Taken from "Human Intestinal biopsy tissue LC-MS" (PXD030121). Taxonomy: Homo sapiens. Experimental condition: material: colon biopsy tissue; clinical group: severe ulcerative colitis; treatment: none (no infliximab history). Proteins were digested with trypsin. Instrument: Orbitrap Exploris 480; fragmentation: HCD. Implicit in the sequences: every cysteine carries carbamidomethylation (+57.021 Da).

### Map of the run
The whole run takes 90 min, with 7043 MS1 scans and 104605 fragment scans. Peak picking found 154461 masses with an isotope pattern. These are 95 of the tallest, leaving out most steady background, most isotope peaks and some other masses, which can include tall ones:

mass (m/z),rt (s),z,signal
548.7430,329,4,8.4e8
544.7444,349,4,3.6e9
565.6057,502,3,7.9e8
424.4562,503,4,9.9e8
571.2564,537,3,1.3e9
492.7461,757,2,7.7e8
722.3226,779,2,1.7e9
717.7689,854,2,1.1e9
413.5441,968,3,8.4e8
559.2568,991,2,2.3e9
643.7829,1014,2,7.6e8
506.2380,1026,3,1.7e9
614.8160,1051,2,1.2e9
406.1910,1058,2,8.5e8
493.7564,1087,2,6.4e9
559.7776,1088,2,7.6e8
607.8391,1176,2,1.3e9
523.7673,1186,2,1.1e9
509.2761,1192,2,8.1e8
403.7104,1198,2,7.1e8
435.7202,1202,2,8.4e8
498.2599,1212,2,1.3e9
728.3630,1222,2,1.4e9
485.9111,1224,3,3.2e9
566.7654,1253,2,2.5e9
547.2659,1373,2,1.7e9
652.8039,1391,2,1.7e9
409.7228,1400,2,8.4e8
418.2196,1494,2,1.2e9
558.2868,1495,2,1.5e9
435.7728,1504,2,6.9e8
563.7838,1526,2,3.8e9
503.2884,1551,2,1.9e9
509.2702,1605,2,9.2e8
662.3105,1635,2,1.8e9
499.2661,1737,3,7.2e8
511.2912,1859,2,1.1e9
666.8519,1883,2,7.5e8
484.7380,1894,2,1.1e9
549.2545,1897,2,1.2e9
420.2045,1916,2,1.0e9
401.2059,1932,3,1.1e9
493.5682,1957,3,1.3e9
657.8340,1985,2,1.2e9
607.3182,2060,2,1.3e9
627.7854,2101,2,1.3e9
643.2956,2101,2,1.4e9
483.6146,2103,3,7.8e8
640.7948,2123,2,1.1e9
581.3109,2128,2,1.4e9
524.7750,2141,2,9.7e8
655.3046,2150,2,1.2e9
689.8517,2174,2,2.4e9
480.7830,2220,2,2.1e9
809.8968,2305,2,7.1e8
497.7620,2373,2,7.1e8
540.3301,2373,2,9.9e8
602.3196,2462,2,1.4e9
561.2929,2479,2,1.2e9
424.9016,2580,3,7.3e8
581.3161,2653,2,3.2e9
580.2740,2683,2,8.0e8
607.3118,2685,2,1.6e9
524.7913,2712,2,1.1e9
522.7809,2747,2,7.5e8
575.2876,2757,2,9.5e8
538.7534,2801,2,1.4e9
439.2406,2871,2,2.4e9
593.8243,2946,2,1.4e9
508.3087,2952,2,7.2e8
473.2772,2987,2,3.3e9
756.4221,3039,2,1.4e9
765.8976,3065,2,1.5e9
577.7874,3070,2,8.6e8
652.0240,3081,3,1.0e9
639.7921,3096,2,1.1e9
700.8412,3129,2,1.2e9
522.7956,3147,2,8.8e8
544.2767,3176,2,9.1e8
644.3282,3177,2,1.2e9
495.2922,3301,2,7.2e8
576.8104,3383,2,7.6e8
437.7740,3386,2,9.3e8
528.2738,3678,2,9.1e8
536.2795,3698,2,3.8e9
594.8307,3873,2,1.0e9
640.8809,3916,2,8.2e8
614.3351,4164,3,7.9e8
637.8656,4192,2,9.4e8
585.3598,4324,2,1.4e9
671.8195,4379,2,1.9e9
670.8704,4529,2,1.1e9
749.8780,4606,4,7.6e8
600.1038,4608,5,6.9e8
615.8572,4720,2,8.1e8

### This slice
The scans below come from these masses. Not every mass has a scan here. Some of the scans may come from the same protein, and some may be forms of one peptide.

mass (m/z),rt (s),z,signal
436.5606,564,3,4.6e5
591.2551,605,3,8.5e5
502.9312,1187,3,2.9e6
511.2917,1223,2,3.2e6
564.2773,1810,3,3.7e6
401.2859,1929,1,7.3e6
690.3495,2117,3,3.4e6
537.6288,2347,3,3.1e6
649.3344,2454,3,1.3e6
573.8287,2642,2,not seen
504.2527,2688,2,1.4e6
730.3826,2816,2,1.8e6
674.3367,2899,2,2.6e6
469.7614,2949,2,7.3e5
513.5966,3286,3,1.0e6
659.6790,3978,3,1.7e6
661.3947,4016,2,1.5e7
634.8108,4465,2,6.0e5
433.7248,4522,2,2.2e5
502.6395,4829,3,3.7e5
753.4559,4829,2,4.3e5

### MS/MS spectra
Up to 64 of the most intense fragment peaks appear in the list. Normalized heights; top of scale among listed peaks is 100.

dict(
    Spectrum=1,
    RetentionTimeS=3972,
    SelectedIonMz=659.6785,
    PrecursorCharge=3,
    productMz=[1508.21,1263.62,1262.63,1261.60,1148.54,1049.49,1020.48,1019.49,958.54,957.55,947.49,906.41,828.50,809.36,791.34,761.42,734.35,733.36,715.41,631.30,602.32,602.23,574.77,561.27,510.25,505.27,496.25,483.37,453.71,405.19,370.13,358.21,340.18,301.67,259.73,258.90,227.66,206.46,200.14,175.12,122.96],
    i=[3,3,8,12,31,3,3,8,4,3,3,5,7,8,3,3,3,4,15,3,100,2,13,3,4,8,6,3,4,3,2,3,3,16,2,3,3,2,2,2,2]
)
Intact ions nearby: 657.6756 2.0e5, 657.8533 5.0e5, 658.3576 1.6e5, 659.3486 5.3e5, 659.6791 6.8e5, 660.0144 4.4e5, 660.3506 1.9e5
Peak identities: 175.12 (y1) | 505.27 (y5) | 602.32 (y6) | 301.67 (y6++) | 715.41 (y7) | 358.21 (y7++) | 828.50 (y8) | 957.55 (y9) | 510.25 (b4) | 809.36 (b7) | 405.19 (b7++) | 906.41 (b8) | 453.71 (b8++) | 1019.49 (b9) | 1148.54 (b10) | 574.77 (b10++) | 1261.60 (b11) | 631.30 (b11++) | 791.34 (b7-H2O)
Candidate: VWSHPSDPLEILPSGVSR at M+1 [confident, 99%]
From: Leukocyte immunoglobulin-like receptor subfamily A member 6 (LILRA6, Q6PI73) (or a close relative)

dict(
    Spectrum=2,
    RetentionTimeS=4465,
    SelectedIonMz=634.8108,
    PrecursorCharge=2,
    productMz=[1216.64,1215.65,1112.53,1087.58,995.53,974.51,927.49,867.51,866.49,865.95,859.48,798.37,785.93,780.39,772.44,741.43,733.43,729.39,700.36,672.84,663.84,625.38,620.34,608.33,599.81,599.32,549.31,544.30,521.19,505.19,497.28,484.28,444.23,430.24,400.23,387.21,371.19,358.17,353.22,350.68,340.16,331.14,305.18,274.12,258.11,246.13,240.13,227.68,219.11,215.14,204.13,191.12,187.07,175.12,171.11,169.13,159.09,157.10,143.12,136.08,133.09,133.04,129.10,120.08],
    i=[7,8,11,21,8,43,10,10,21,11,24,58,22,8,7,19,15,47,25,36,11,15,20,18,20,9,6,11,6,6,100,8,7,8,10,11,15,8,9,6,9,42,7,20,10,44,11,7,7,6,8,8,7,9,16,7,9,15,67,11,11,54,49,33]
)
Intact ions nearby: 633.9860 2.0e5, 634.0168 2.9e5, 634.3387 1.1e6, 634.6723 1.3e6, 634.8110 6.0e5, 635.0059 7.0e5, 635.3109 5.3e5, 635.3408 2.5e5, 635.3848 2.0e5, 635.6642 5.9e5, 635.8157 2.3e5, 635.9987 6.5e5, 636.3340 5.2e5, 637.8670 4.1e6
Peak identities: 204.13 (y2) | 305.18 (y3) | 549.31 (y5) | 620.34 (y6) | 733.43 (y7) | 995.53 (y9) | 187.07 (b2) | 129.10 (y1-H2O) | 120.08 (immonium F)
Candidate: ADSDFLALMTGK [probable, 90%]
From: Sterol carrier protein 2 (SCP2, P22307)

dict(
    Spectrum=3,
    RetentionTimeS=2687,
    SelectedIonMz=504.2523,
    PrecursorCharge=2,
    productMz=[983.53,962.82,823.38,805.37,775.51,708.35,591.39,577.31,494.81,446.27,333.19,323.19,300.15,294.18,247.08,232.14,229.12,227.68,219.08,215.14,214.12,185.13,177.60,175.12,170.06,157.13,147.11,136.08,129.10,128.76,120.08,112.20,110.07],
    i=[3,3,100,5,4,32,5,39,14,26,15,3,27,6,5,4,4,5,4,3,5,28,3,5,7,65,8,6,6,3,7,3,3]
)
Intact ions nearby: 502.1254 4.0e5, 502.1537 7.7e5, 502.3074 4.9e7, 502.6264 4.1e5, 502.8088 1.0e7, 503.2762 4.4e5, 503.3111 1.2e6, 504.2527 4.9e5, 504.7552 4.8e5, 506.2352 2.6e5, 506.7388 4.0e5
Peak identities: 175.12 (y1) | 232.14 (y2) | 333.19 (y3) | 446.27 (y4) | 577.31 (y5) | 708.35 (y6) | 823.38 (y7) | 185.13 (b2) | 300.15 (b3) | 805.37 (y7-H2O) | 157.13 (a2) | 215.14 (int. LT) | 219.08 (int. DM-CO) | 229.12 (int. LD) | 247.08 (int. DM)
Candidate: ALDMMLTGR [confident, 99%]
From: Trifunctional enzyme subunit alpha, mitochondrial (HADHA, P40939)

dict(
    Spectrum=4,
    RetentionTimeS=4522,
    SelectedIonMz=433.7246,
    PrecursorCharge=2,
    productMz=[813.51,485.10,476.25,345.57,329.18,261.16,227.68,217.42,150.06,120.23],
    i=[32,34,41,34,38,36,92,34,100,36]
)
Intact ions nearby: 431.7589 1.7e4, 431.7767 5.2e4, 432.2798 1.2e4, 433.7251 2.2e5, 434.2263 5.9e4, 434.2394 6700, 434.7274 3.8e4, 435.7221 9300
Peak identities: 150.06 (y1) | 329.18 (b3) | 476.25 (b4)
Candidate: NTLFLQM [probable, 90%]

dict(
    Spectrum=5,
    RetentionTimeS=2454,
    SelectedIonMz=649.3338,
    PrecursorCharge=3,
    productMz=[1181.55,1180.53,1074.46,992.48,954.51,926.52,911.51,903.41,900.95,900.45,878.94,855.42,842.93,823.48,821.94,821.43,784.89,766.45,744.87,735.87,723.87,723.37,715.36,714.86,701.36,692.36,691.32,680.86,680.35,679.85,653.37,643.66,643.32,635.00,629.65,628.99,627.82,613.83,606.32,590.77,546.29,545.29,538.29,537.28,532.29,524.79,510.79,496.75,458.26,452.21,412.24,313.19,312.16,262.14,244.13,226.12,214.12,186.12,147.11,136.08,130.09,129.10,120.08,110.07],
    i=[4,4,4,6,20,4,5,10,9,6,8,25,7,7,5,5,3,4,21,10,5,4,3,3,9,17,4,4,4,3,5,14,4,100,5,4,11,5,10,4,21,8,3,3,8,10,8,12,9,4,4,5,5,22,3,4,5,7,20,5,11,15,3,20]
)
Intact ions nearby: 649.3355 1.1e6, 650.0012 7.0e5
Peak identities: 147.11 (y1) | 262.14 (y2) | 458.26 (y4) | 545.29 (y5) | 692.36 (y6) | 855.42 (y7) | 992.48 (y8) | 496.75 (y8++) | 1180.53 (y10) | 590.77 (y10++) | 653.37 (b5) | 766.45 (b6) | 823.48 (b7) | 412.24 (b7++) | 954.51 (b8) | 546.29 (b9++) | 627.82 (b10++) | 701.36 (b11++) | 744.87 (b12++) | 842.93 (b14++) | 900.45 (b15++) | 129.10 (y1-H2O) | 130.09 (y1-NH3) | 244.13 (y2-H2O) | 735.87 (b12-H2O++) | 784.89 (b13-NH3++) | 926.52 (a8) | 643.32 (p-H2O+++) | 643.66 (p-NH3+++) | 312.16 (int. PVD) | 110.07 (immonium H) | 120.08 (immonium F) | 136.08 (immonium Y) | 900.95 (b15++ M+1)
Candidate: RPEK[Carbamyl]VIGMHYFSPVDK [likely, 80%]; else [Carbamyl]-RPEKVIGMHYFSPVDK [unlikely, 5%]
From: Trifunctional enzyme subunit alpha, mitochondrial (HADHA, P40939)

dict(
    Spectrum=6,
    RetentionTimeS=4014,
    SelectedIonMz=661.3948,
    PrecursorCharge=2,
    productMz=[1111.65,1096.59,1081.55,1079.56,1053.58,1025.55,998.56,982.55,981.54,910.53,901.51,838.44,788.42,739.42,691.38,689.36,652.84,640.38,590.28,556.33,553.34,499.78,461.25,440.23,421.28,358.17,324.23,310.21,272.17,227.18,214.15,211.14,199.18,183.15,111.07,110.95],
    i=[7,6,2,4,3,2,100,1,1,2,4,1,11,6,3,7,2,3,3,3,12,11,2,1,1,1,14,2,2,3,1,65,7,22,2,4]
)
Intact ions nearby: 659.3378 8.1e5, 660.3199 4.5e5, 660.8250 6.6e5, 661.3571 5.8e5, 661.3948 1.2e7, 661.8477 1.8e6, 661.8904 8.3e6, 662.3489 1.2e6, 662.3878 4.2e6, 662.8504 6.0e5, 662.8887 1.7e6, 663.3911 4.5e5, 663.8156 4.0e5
Peak identities: 461.25 (y4) | 590.28 (y5) | 689.36 (y6) | 788.42 (y7) | 901.51 (y8) | 998.56 (y9) | 499.78 (y9++) | 1111.65 (y10) | 556.33 (y10++) | 211.14 (b2) | 324.23 (b3) | 421.28 (b4) | 981.54 (y9-NH3) | 183.15 (a2) | 199.18 (int. LI-CO) | 227.18 (int. LI) | 310.21 (int. PIV)
Candidate: PLIPIVVEQTGR [confident, 99%]
From: ATP-dependent Clp protease proteolytic subunit, mitochondrial (CLPP, Q16740)

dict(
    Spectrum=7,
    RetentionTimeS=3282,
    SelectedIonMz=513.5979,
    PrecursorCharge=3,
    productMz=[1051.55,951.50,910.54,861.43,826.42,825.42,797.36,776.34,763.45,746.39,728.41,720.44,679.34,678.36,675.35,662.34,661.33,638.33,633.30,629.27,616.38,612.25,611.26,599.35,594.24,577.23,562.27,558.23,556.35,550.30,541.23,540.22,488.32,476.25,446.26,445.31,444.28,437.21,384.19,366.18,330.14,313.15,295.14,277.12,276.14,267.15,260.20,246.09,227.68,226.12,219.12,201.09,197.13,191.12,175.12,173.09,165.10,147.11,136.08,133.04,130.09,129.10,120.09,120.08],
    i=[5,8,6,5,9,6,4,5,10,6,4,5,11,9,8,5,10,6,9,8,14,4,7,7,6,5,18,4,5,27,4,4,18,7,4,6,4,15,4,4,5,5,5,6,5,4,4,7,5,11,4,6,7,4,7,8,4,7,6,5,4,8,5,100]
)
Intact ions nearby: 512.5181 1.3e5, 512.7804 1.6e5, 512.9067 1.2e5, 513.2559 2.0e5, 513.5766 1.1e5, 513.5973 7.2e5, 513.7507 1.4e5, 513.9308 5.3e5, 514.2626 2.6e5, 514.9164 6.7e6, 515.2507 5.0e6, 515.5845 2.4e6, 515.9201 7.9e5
Peak identities: 147.11 (y1) | 260.20 (y2) | 488.32 (y4) | 616.38 (y5) | 763.45 (y6) | 246.09 (b2) | 558.23 (b5) | 629.27 (b6) | 776.34 (b7) | 129.10 (y1-H2O) | 130.09 (y1-NH3) | 599.35 (y5-NH3) | 1051.55 (y9-NH3) | 638.33 (y11-H2O++) | 540.22 (b5-H2O) | 611.26 (b6-H2O) | 612.25 (b6-NH3) | 295.14 (int. PQS-H2O) | 313.15 (int. PQS) | 384.19 (int. PQSA) | 120.08 (immonium F)
Candidate: MNPQSAFFQGK[Carbamyl]LK [probable, 90%]
From: Sterol carrier protein 2 (SCP2, P22307)

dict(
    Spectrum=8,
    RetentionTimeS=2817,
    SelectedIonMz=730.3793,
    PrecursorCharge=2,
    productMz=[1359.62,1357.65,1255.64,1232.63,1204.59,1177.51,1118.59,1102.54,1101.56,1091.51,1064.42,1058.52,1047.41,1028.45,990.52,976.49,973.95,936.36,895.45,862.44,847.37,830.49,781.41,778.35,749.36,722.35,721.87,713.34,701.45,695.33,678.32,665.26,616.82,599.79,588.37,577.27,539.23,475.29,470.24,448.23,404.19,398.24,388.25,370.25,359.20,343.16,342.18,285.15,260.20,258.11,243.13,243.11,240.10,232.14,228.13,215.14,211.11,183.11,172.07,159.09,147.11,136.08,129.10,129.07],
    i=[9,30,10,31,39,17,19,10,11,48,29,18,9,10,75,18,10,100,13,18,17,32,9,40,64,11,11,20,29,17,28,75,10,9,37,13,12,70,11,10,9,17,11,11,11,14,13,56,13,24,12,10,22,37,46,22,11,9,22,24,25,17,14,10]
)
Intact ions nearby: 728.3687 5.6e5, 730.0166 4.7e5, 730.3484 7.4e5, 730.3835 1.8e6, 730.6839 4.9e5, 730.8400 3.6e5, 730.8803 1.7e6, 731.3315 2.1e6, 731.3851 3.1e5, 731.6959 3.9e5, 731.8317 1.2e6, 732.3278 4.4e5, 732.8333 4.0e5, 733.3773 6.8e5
Peak identities: 147.11 (y1) | 260.20 (y2) | 388.25 (y3) | 475.29 (y4) | 588.37 (y5) | 701.45 (y6) | 830.49 (y7) | 990.52 (y8) | 1118.59 (y9) | 1232.63 (y10) | 616.82 (y10++) | 228.13 (b2) | 342.18 (b3) | 470.24 (b4) | 129.10 (y1-H2O) | 370.25 (y3-H2O) | 1101.56 (y9-NH3) | 211.11 (b2-NH3) | 721.87 (p-NH3++)
Candidate: LNNQCELLSQLK [confident, 99%]
From: Girdin (CCDC88A, Q3V6T2)

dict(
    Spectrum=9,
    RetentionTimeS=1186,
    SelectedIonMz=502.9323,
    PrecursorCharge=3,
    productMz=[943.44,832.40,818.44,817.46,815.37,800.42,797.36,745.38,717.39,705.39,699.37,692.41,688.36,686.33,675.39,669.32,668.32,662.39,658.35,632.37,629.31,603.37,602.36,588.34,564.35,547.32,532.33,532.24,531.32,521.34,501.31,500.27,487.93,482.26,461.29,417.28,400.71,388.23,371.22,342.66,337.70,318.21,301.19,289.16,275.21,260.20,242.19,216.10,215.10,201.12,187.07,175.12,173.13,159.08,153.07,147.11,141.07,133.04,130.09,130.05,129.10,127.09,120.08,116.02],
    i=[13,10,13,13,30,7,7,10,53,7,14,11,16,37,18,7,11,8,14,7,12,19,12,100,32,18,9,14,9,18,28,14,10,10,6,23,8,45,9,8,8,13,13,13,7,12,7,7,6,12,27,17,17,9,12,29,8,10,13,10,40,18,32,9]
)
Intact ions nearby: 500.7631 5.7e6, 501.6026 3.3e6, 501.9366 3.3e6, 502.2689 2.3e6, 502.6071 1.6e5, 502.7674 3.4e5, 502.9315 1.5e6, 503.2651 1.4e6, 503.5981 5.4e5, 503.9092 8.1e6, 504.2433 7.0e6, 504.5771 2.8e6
Peak identities: 147.11 (y1) | 318.21 (y2) | 417.28 (y3) | 564.35 (y4) | 692.41 (y5) | 242.19 (b2) | 371.22 (b3) | 500.27 (b4) | 629.31 (b5) | 686.33 (b6) | 815.37 (b7) | 943.44 (b8) | 129.10 (y1-H2O) | 130.09 (y1-NH3) | 301.19 (y2-NH3) | 547.32 (y4-NH3) | 675.39 (y5-NH3) | 482.26 (b4-H2O) | 668.32 (b6-H2O) | 797.36 (b7-H2O) | 120.08 (immonium F)
Candidate: KLEEEGEQFVK[Carbamyl]K [probable, 90%]
From: Sterol carrier protein 2 (SCP2, P22307)

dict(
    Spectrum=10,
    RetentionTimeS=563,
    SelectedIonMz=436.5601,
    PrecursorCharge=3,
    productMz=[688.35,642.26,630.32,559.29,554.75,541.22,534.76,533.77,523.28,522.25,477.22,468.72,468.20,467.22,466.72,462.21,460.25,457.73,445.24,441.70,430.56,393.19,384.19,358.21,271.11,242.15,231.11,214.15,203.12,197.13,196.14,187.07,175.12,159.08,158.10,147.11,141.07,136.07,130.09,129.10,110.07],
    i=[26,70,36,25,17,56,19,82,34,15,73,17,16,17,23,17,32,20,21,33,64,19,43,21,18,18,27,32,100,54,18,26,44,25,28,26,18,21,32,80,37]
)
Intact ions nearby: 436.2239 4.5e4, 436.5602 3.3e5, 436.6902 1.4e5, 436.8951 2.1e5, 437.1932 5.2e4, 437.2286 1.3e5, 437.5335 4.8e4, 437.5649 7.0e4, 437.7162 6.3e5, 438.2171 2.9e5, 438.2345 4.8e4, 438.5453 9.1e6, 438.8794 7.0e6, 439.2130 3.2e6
Peak identities: 147.11 (y1) | 358.21 (y3) | 445.24 (y4) | 630.32 (y6) | 384.19 (y7++) | 441.70 (y8++) | 477.22 (y9++) | 533.77 (y10++) | 242.15 (b2) | 129.10 (y1-H2O) | 130.09 (y1-NH3) | 523.28 (b5-H2O) | 467.22 (b9-NH3++) | 214.15 (a2) | 430.56 (p-H2O+++) | 159.08 (int. AD-CO) | 187.07 (int. AD) | 110.07 (immonium H)
Candidate: QLLADHANSPNK [confident, 99%]
From: Trifunctional enzyme subunit alpha, mitochondrial (HADHA, P40939)

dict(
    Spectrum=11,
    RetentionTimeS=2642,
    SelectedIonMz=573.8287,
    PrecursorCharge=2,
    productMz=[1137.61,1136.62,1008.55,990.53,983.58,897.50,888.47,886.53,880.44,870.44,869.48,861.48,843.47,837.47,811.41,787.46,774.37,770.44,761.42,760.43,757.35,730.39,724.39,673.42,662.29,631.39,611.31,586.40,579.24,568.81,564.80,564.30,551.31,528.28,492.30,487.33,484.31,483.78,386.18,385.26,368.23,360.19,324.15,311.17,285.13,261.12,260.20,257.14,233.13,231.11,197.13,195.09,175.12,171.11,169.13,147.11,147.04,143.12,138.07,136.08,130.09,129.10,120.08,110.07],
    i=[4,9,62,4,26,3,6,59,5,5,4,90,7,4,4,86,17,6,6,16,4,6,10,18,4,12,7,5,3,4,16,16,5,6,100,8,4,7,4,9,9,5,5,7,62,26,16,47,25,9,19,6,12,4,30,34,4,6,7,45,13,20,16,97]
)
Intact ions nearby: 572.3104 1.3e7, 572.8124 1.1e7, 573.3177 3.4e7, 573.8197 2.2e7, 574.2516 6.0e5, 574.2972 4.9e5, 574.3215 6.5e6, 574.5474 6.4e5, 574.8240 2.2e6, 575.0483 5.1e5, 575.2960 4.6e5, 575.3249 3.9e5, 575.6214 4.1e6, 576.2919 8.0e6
Peak identities: 147.11 (y1) | 260.20 (y2) | 487.33 (y4) | 586.40 (y5) | 673.42 (y6) | 787.46 (y7) | 886.53 (y8) | 983.58 (y9) | 492.30 (y9++) | 261.12 (b2) | 360.19 (b3) | 774.37 (b7) | 129.10 (y1-H2O) | 130.09 (y1-NH3) | 770.44 (y7-NH3) | 483.78 (y9-NH3++) | 757.35 (b7-NH3) | 870.44 (b8-NH3) | 233.13 (a2) | 169.13 (int. PV-CO) | 197.13 (int. PV) | 311.17 (int. PVN) | 611.31 (int. PVNSVN) | 136.08 (immonium Y)
Candidate: YPVNSVNILK [confident, 99%]
From: T-complex protein 1 subunit alpha (TCP1, P17987)
Another precursor seems to contribute: HFTEFVPLR (2+, m/z 573.31): 175.12 (y1) | 285.13 (b2) | 385.26 (y3) | 386.18 (b3) | 631.39 (y5) | 662.29 (b5) | 760.43 (y6) | 861.48 (y7) | 1008.55 (y8)

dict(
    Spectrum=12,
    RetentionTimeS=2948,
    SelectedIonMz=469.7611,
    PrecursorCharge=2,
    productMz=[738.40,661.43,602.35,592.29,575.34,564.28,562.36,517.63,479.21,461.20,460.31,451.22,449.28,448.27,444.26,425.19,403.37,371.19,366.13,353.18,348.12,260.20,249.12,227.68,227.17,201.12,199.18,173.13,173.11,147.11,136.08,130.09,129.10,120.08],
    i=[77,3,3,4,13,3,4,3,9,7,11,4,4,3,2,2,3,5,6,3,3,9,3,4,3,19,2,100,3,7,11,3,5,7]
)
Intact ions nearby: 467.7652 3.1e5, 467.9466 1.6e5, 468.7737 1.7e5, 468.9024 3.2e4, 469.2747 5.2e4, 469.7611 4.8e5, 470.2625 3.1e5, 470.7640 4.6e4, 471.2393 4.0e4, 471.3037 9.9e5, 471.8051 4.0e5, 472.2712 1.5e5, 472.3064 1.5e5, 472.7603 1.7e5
Peak identities: 147.11 (y1) | 260.20 (y2) | 460.31 (y4) | 575.34 (y5) | 738.40 (y6) | 201.12 (b2) | 479.21 (b4) | 129.10 (y1-H2O) | 130.09 (y1-NH3) | 461.20 (b4-H2O) | 173.13 (a2) | 451.22 (a4) | 227.17 (int. LI) | 348.12 (int. YDS-H2O) | 366.13 (int. YDS) | 136.08 (immonium Y)
Candidate: SLYDSLIK [confident, 99%]
From: Girdin (CCDC88A, Q3V6T2)

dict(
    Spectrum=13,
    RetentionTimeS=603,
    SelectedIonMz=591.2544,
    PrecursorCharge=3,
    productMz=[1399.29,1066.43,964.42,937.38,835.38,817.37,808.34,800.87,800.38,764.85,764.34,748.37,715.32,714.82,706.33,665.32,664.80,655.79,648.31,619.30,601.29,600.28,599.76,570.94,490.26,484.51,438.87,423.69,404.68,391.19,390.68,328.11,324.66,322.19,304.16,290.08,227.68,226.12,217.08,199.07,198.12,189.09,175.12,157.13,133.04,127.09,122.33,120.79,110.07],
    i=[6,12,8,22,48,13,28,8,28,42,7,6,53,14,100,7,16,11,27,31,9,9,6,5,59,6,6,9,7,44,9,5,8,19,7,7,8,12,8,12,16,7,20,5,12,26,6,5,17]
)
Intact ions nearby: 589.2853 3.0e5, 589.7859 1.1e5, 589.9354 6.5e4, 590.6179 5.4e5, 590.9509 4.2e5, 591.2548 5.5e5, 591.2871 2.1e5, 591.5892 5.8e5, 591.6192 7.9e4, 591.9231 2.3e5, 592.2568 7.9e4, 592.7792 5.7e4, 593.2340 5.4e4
Peak identities: 175.12 (y1) | 304.16 (y2) | 391.19 (y3) | 490.26 (y4) | 619.30 (y5) | 706.33 (y6) | 835.38 (y7) | 964.42 (y8) | 322.19 (b3) | 648.31 (b6) | 324.66 (b6++) | 808.34 (b7) | 404.68 (b7++) | 937.38 (b8) | 1066.43 (b9) | 601.29 (y5-H2O) | 817.37 (y7-H2O) | 157.13 (a2) | 189.09 (int. ES-CO) | 199.07 (int. ES-H2O) | 217.08 (int. ES) | 290.08 (int. CE) | 110.07 (immonium H) | 133.04 (immonium C(cam))
Candidate: AIHPDNCEESEVSER [confident, 99%]
From: Protein Niban 1 (NIBAN1, Q9BZQ8)

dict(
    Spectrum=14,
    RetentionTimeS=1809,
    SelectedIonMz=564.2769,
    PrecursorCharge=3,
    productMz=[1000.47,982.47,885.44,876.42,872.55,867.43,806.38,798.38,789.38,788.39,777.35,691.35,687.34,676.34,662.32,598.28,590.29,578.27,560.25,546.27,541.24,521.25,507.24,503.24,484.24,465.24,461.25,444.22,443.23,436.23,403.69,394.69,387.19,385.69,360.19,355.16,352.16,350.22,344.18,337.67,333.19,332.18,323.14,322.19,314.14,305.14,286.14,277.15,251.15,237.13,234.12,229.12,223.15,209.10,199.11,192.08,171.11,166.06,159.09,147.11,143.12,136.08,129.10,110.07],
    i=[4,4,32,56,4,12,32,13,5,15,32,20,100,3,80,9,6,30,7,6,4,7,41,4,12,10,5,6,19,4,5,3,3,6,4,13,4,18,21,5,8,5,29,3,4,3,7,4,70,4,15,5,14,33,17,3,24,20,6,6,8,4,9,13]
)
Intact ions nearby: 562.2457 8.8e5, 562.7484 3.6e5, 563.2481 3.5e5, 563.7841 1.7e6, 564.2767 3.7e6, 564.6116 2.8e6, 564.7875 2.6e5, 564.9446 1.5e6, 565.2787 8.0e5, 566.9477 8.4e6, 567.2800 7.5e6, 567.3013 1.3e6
Peak identities: 147.11 (y1) | 333.19 (y2) | 461.25 (y3) | 590.29 (y4) | 687.34 (y5) | 344.18 (y5++) | 788.39 (y6) | 885.44 (y7) | 443.23 (y7++) | 1000.47 (y8) | 209.10 (b2) | 323.14 (b3) | 521.25 (b5) | 578.27 (b6) | 691.35 (b7) | 806.38 (b8) | 403.69 (b8++) | 129.10 (y1-H2O) | 444.22 (y3-NH3) | 385.69 (y6-H2O++) | 867.43 (y7-H2O) | 982.47 (y8-H2O) | 676.34 (y12-NH3++) | 305.14 (b3-H2O) | 503.24 (b5-H2O) | 560.25 (b6-H2O) | 337.67 (b7-NH3++) | 143.12 (int. GI-CO) | 171.11 (int. GI) | 199.11 (int. PT) | 229.12 (int. ID) | 286.14 (int. GID) | 314.14 (int. DPT) | 355.16 (int. PEQ) | 387.19 (int. TGID) | 484.24 (int. PTGID) | 541.24 (int. PEQW) | 110.07 (immonium H) | 159.09 (immonium W)
Candidate: AHNPTGIDPTPEQWK [confident, 99%]
From: Aspartate aminotransferase, cytoplasmic (GOT1, P17174)

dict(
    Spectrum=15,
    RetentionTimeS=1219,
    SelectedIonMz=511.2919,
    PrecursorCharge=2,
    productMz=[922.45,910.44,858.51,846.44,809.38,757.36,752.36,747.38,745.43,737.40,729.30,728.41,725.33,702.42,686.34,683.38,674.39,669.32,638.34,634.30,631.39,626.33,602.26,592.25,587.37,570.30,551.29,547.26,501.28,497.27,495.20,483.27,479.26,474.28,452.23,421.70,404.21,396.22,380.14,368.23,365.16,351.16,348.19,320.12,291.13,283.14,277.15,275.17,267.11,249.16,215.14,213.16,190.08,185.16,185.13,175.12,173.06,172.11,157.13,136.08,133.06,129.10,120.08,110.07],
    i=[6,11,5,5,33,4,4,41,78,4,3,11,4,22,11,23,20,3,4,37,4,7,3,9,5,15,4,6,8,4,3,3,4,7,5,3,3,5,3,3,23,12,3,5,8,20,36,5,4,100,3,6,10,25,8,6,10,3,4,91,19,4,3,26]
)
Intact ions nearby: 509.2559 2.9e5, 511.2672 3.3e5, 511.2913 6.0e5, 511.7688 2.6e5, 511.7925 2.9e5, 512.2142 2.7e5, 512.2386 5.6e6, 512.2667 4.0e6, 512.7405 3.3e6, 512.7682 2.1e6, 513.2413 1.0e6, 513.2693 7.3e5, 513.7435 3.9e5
Peak identities: 175.12 (y1) | 474.28 (y3) | 587.37 (y4) | 674.39 (y5) | 745.43 (y6) | 858.51 (y7) | 277.15 (b2) | 348.19 (b3) | 728.41 (y6-NH3) | 249.16 (a2) | 157.13 (int. IA-CO) | 185.13 (int. IA) | 136.08 (immonium Y)
Candidate: YIASLK[Carbamyl]QR [probable, 90%]
From: Proteasome subunit alpha type-7 (PSMA7, O14818)

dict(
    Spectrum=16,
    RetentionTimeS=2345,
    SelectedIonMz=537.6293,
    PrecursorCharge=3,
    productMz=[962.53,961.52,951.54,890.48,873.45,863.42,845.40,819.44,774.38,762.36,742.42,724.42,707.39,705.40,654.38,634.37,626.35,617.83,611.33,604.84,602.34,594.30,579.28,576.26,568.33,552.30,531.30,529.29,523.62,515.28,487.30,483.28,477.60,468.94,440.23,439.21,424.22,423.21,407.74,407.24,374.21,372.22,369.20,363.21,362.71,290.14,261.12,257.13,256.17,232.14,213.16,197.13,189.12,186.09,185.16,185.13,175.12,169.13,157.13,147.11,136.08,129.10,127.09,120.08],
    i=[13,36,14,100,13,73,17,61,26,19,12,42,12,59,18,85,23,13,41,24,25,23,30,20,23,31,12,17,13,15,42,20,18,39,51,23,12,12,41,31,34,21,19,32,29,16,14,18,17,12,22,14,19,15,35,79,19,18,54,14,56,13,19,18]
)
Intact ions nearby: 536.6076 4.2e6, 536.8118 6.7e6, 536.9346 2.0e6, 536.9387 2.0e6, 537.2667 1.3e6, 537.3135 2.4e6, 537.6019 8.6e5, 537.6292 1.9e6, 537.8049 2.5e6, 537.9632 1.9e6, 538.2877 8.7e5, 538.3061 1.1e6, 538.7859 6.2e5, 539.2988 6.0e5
Relative to scan 11, the neutral mass is about 464.22 Da heavier. Recurring here: scan 11's b2 and b7. Moved by the same mass: that scan's y1 to 611.33 (y5 here), y2 to 724.42 (y6 here), y4 to 951.54 (y8 here).
Peak identities: 175.12 (y1) | 232.14 (y2) | 369.20 (y3) | 440.23 (y4) | 611.33 (y5) | 724.42 (y6) | 362.71 (y6++) | 951.54 (y8) | 626.35 (y11++) | 261.12 (b2) | 774.38 (b7) | 423.21 (y4-NH3) | 594.30 (y5-NH3) | 707.39 (y6-NH3) | 617.83 (y11-NH3++) | 136.08 (immonium Y)
Candidate: YPVNSVNILK[Carbamyl]AHGR [probable, 90%]
From: T-complex protein 1 subunit alpha (TCP1, P17987)

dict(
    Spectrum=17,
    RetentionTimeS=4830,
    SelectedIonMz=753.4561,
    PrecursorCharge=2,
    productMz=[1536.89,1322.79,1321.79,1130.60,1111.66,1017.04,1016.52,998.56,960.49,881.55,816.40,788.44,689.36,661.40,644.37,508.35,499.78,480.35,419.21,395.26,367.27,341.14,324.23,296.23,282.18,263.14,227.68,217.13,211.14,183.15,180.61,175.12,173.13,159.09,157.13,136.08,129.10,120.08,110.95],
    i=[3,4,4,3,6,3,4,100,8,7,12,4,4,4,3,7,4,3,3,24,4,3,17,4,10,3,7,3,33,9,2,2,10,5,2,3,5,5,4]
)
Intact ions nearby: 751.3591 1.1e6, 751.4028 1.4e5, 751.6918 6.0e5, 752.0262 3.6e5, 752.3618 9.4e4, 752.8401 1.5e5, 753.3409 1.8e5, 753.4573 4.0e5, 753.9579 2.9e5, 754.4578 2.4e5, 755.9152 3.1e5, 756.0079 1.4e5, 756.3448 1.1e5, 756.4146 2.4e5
Relative to scan 6, this peptide measures about 184.12 Da heavier. Recurring here: that scan's y6, y7, y9, y9++ and y10. Moved by the same mass: that scan's b2 to 395.26 (b4 here), b3 to 508.35 (b5 here).
Peak identities: 175.12 (y1) | 689.36 (y6) | 788.44 (y7) | 998.56 (y9) | 499.78 (y9++) | 1111.66 (y10) | 1321.79 (y12) | 661.40 (y12++) | 282.18 (b3) | 395.26 (b4) | 508.35 (b5) | 157.13 (a2) | 367.27 (a4) | 480.35 (a5) | 183.15 (int. LP-CO) | 211.14 (int. LP) | 324.23 (int. LPL) | 1322.79 (y12 M+1)
Candidate: ALPLIPIVVEQTGR [confident, 99%]
From: ATP-dependent Clp protease proteolytic subunit, mitochondrial (CLPP, Q16740)

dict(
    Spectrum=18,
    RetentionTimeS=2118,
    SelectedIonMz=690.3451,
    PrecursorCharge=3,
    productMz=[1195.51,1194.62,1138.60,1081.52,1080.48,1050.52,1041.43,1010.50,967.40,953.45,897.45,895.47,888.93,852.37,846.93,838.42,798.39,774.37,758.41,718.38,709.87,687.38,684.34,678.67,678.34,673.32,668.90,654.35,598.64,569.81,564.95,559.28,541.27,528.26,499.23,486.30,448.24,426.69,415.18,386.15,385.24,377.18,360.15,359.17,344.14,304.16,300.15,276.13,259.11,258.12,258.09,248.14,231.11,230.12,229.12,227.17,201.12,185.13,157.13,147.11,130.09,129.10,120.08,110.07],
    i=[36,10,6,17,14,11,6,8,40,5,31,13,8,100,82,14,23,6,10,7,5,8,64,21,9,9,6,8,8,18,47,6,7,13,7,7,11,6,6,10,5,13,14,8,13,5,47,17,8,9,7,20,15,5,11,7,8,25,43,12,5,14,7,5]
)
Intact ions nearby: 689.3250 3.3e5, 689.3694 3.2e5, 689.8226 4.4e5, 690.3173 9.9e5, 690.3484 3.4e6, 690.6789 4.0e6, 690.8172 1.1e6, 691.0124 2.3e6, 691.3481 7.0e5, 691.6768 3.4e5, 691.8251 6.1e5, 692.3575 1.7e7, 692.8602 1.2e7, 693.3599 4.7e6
Peak identities: 147.11 (y1) | 486.30 (y4) | 687.38 (y6) | 758.41 (y7) | 895.47 (y8) | 448.24 (y8++) | 1010.50 (y9) | 541.27 (y10++) | 1194.62 (y11) | 654.35 (y12++) | 718.38 (y13++) | 798.39 (y14++) | 846.93 (y15++) | 564.95 (y15+++) | 897.45 (y16++) | 598.64 (y16+++) | 276.13 (b2) | 377.18 (b3) | 129.10 (y1-H2O) | 130.09 (y1-NH3) | 709.87 (y13-NH3++) | 838.42 (y15-NH3++) | 888.93 (y16-NH3++) | 258.12 (b2-H2O) | 259.11 (b2-NH3) | 359.17 (b3-H2O) | 360.15 (b3-NH3) | 953.45 (b17-NH3++) | 248.14 (a2) | 684.34 (p-H2O+++) | 157.13 (int. LA-CO) | 185.13 (int. LA) | 227.17 (int. LL) | 258.09 (int. PC) | 300.15 (int. LAD) | 386.15 (int. PCQ) | 499.23 (int. PCQL) | 110.07 (immonium H) | 120.08 (immonium F)
Candidate: QFTPCQLLADHANSPNKK [confident, 99%]
From: Trifunctional enzyme subunit alpha, mitochondrial (HADHA, P40939)

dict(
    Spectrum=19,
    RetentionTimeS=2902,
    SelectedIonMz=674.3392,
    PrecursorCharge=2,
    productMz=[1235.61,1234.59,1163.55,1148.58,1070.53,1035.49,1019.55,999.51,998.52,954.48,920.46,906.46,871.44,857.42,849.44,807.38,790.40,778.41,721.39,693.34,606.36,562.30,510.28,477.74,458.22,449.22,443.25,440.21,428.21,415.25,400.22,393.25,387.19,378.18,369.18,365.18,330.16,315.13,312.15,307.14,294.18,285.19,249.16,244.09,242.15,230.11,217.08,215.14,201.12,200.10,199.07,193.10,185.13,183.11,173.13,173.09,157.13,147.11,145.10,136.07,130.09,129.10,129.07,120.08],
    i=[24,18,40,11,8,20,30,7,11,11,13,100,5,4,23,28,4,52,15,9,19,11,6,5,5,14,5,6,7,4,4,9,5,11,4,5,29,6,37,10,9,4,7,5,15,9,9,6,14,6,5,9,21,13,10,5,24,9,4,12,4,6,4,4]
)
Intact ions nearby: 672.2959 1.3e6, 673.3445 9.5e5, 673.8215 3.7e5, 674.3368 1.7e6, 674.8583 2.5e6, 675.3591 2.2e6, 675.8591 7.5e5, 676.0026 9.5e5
Peak identities: 147.11 (y1) | 307.14 (y2) | 378.18 (y3) | 449.22 (y4) | 562.30 (y5) | 693.34 (y6) | 807.38 (y7) | 920.46 (y8) | 1035.49 (y9) | 1163.55 (y11) | 1234.59 (y12) | 185.13 (b2) | 242.15 (b3) | 428.21 (b5) | 129.10 (y1-H2O) | 130.09 (y1-NH3) | 157.13 (a2) | 400.22 (a5) | 200.10 (int. AGA) | 244.09 (int. GAD) | 315.13 (int. AGAD)
Candidate: IAGADINMLAACK [confident, 99%]
From: Trifunctional enzyme subunit alpha, mitochondrial (HADHA, P40939)

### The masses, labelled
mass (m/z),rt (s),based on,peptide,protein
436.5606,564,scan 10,QLLADHANSPNK,HADHA
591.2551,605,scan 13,AIHPDNCEESEVSER,NIBAN1
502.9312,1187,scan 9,KLEEEGEQFVK[Carbamyl]K,SCP2
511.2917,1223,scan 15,YIASLK[Carbamyl]QR,PSMA7
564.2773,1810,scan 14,AHNPTGIDPTPEQWK,GOT1
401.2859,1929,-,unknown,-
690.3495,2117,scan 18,QFTPCQLLADHANSPNKK,HADHA
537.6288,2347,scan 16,YPVNSVNILK[Carbamyl]AHGR,TCP1
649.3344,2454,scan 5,RPEK[Carbamyl]VIGMHYFSPVDK (site uncertain),HADHA
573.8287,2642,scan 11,YPVNSVNILK,TCP1
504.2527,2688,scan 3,ALDMMLTGR,HADHA
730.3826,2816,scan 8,LNNQCELLSQLK,CCDC88A
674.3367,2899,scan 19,IAGADINMLAACK,HADHA
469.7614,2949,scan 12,SLYDSLIK,CCDC88A
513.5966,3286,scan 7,MNPQSAFFQGK[Carbamyl]LK,SCP2
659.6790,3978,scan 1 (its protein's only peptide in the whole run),VWSHPSDPLEILPSGVSR at M+1,LILRA6 (or a close relative) (rests on one peptide)
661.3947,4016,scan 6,PLIPIVVEQTGR,CLPP
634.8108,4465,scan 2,ADSDFLALMTGK,SCP2
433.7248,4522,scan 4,NTLFLQM,-
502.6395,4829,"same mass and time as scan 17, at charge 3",ALPLIPIVVEQTGR,CLPP
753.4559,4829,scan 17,ALPLIPIVVEQTGR,CLPP

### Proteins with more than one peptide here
- Scans 2, 7 and 9: 3 peptides of Sterol carrier protein 2 (SCP2, P22307). These scans cover residues 443-454 and 500-524 of its 547 residues.
- Scans 3, 5, 10, 18 and 19: 5 peptides of Trifunctional enzyme subunit alpha, mitochondrial (HADHA, P40939). These scans cover residues 99-111, 197-205, 490-505 and 743-760 of its 763 residues.
- Scans 6 and 17: 2 peptides of ATP-dependent Clp protease proteolytic subunit, mitochondrial (CLPP, Q16740). These scans cover residues 55-68 of its 277 residues.
- Scans 8 and 12: 2 peptides of Girdin (CCDC88A, Q3V6T2). These scans cover residues 1151-1158 and 1306-1317 of its 1871 residues.
- Scans 11 and 16: 2 peptides of T-complex protein 1 subunit alpha (TCP1, P17987). These scans cover residues 190-203 of its 556 residues.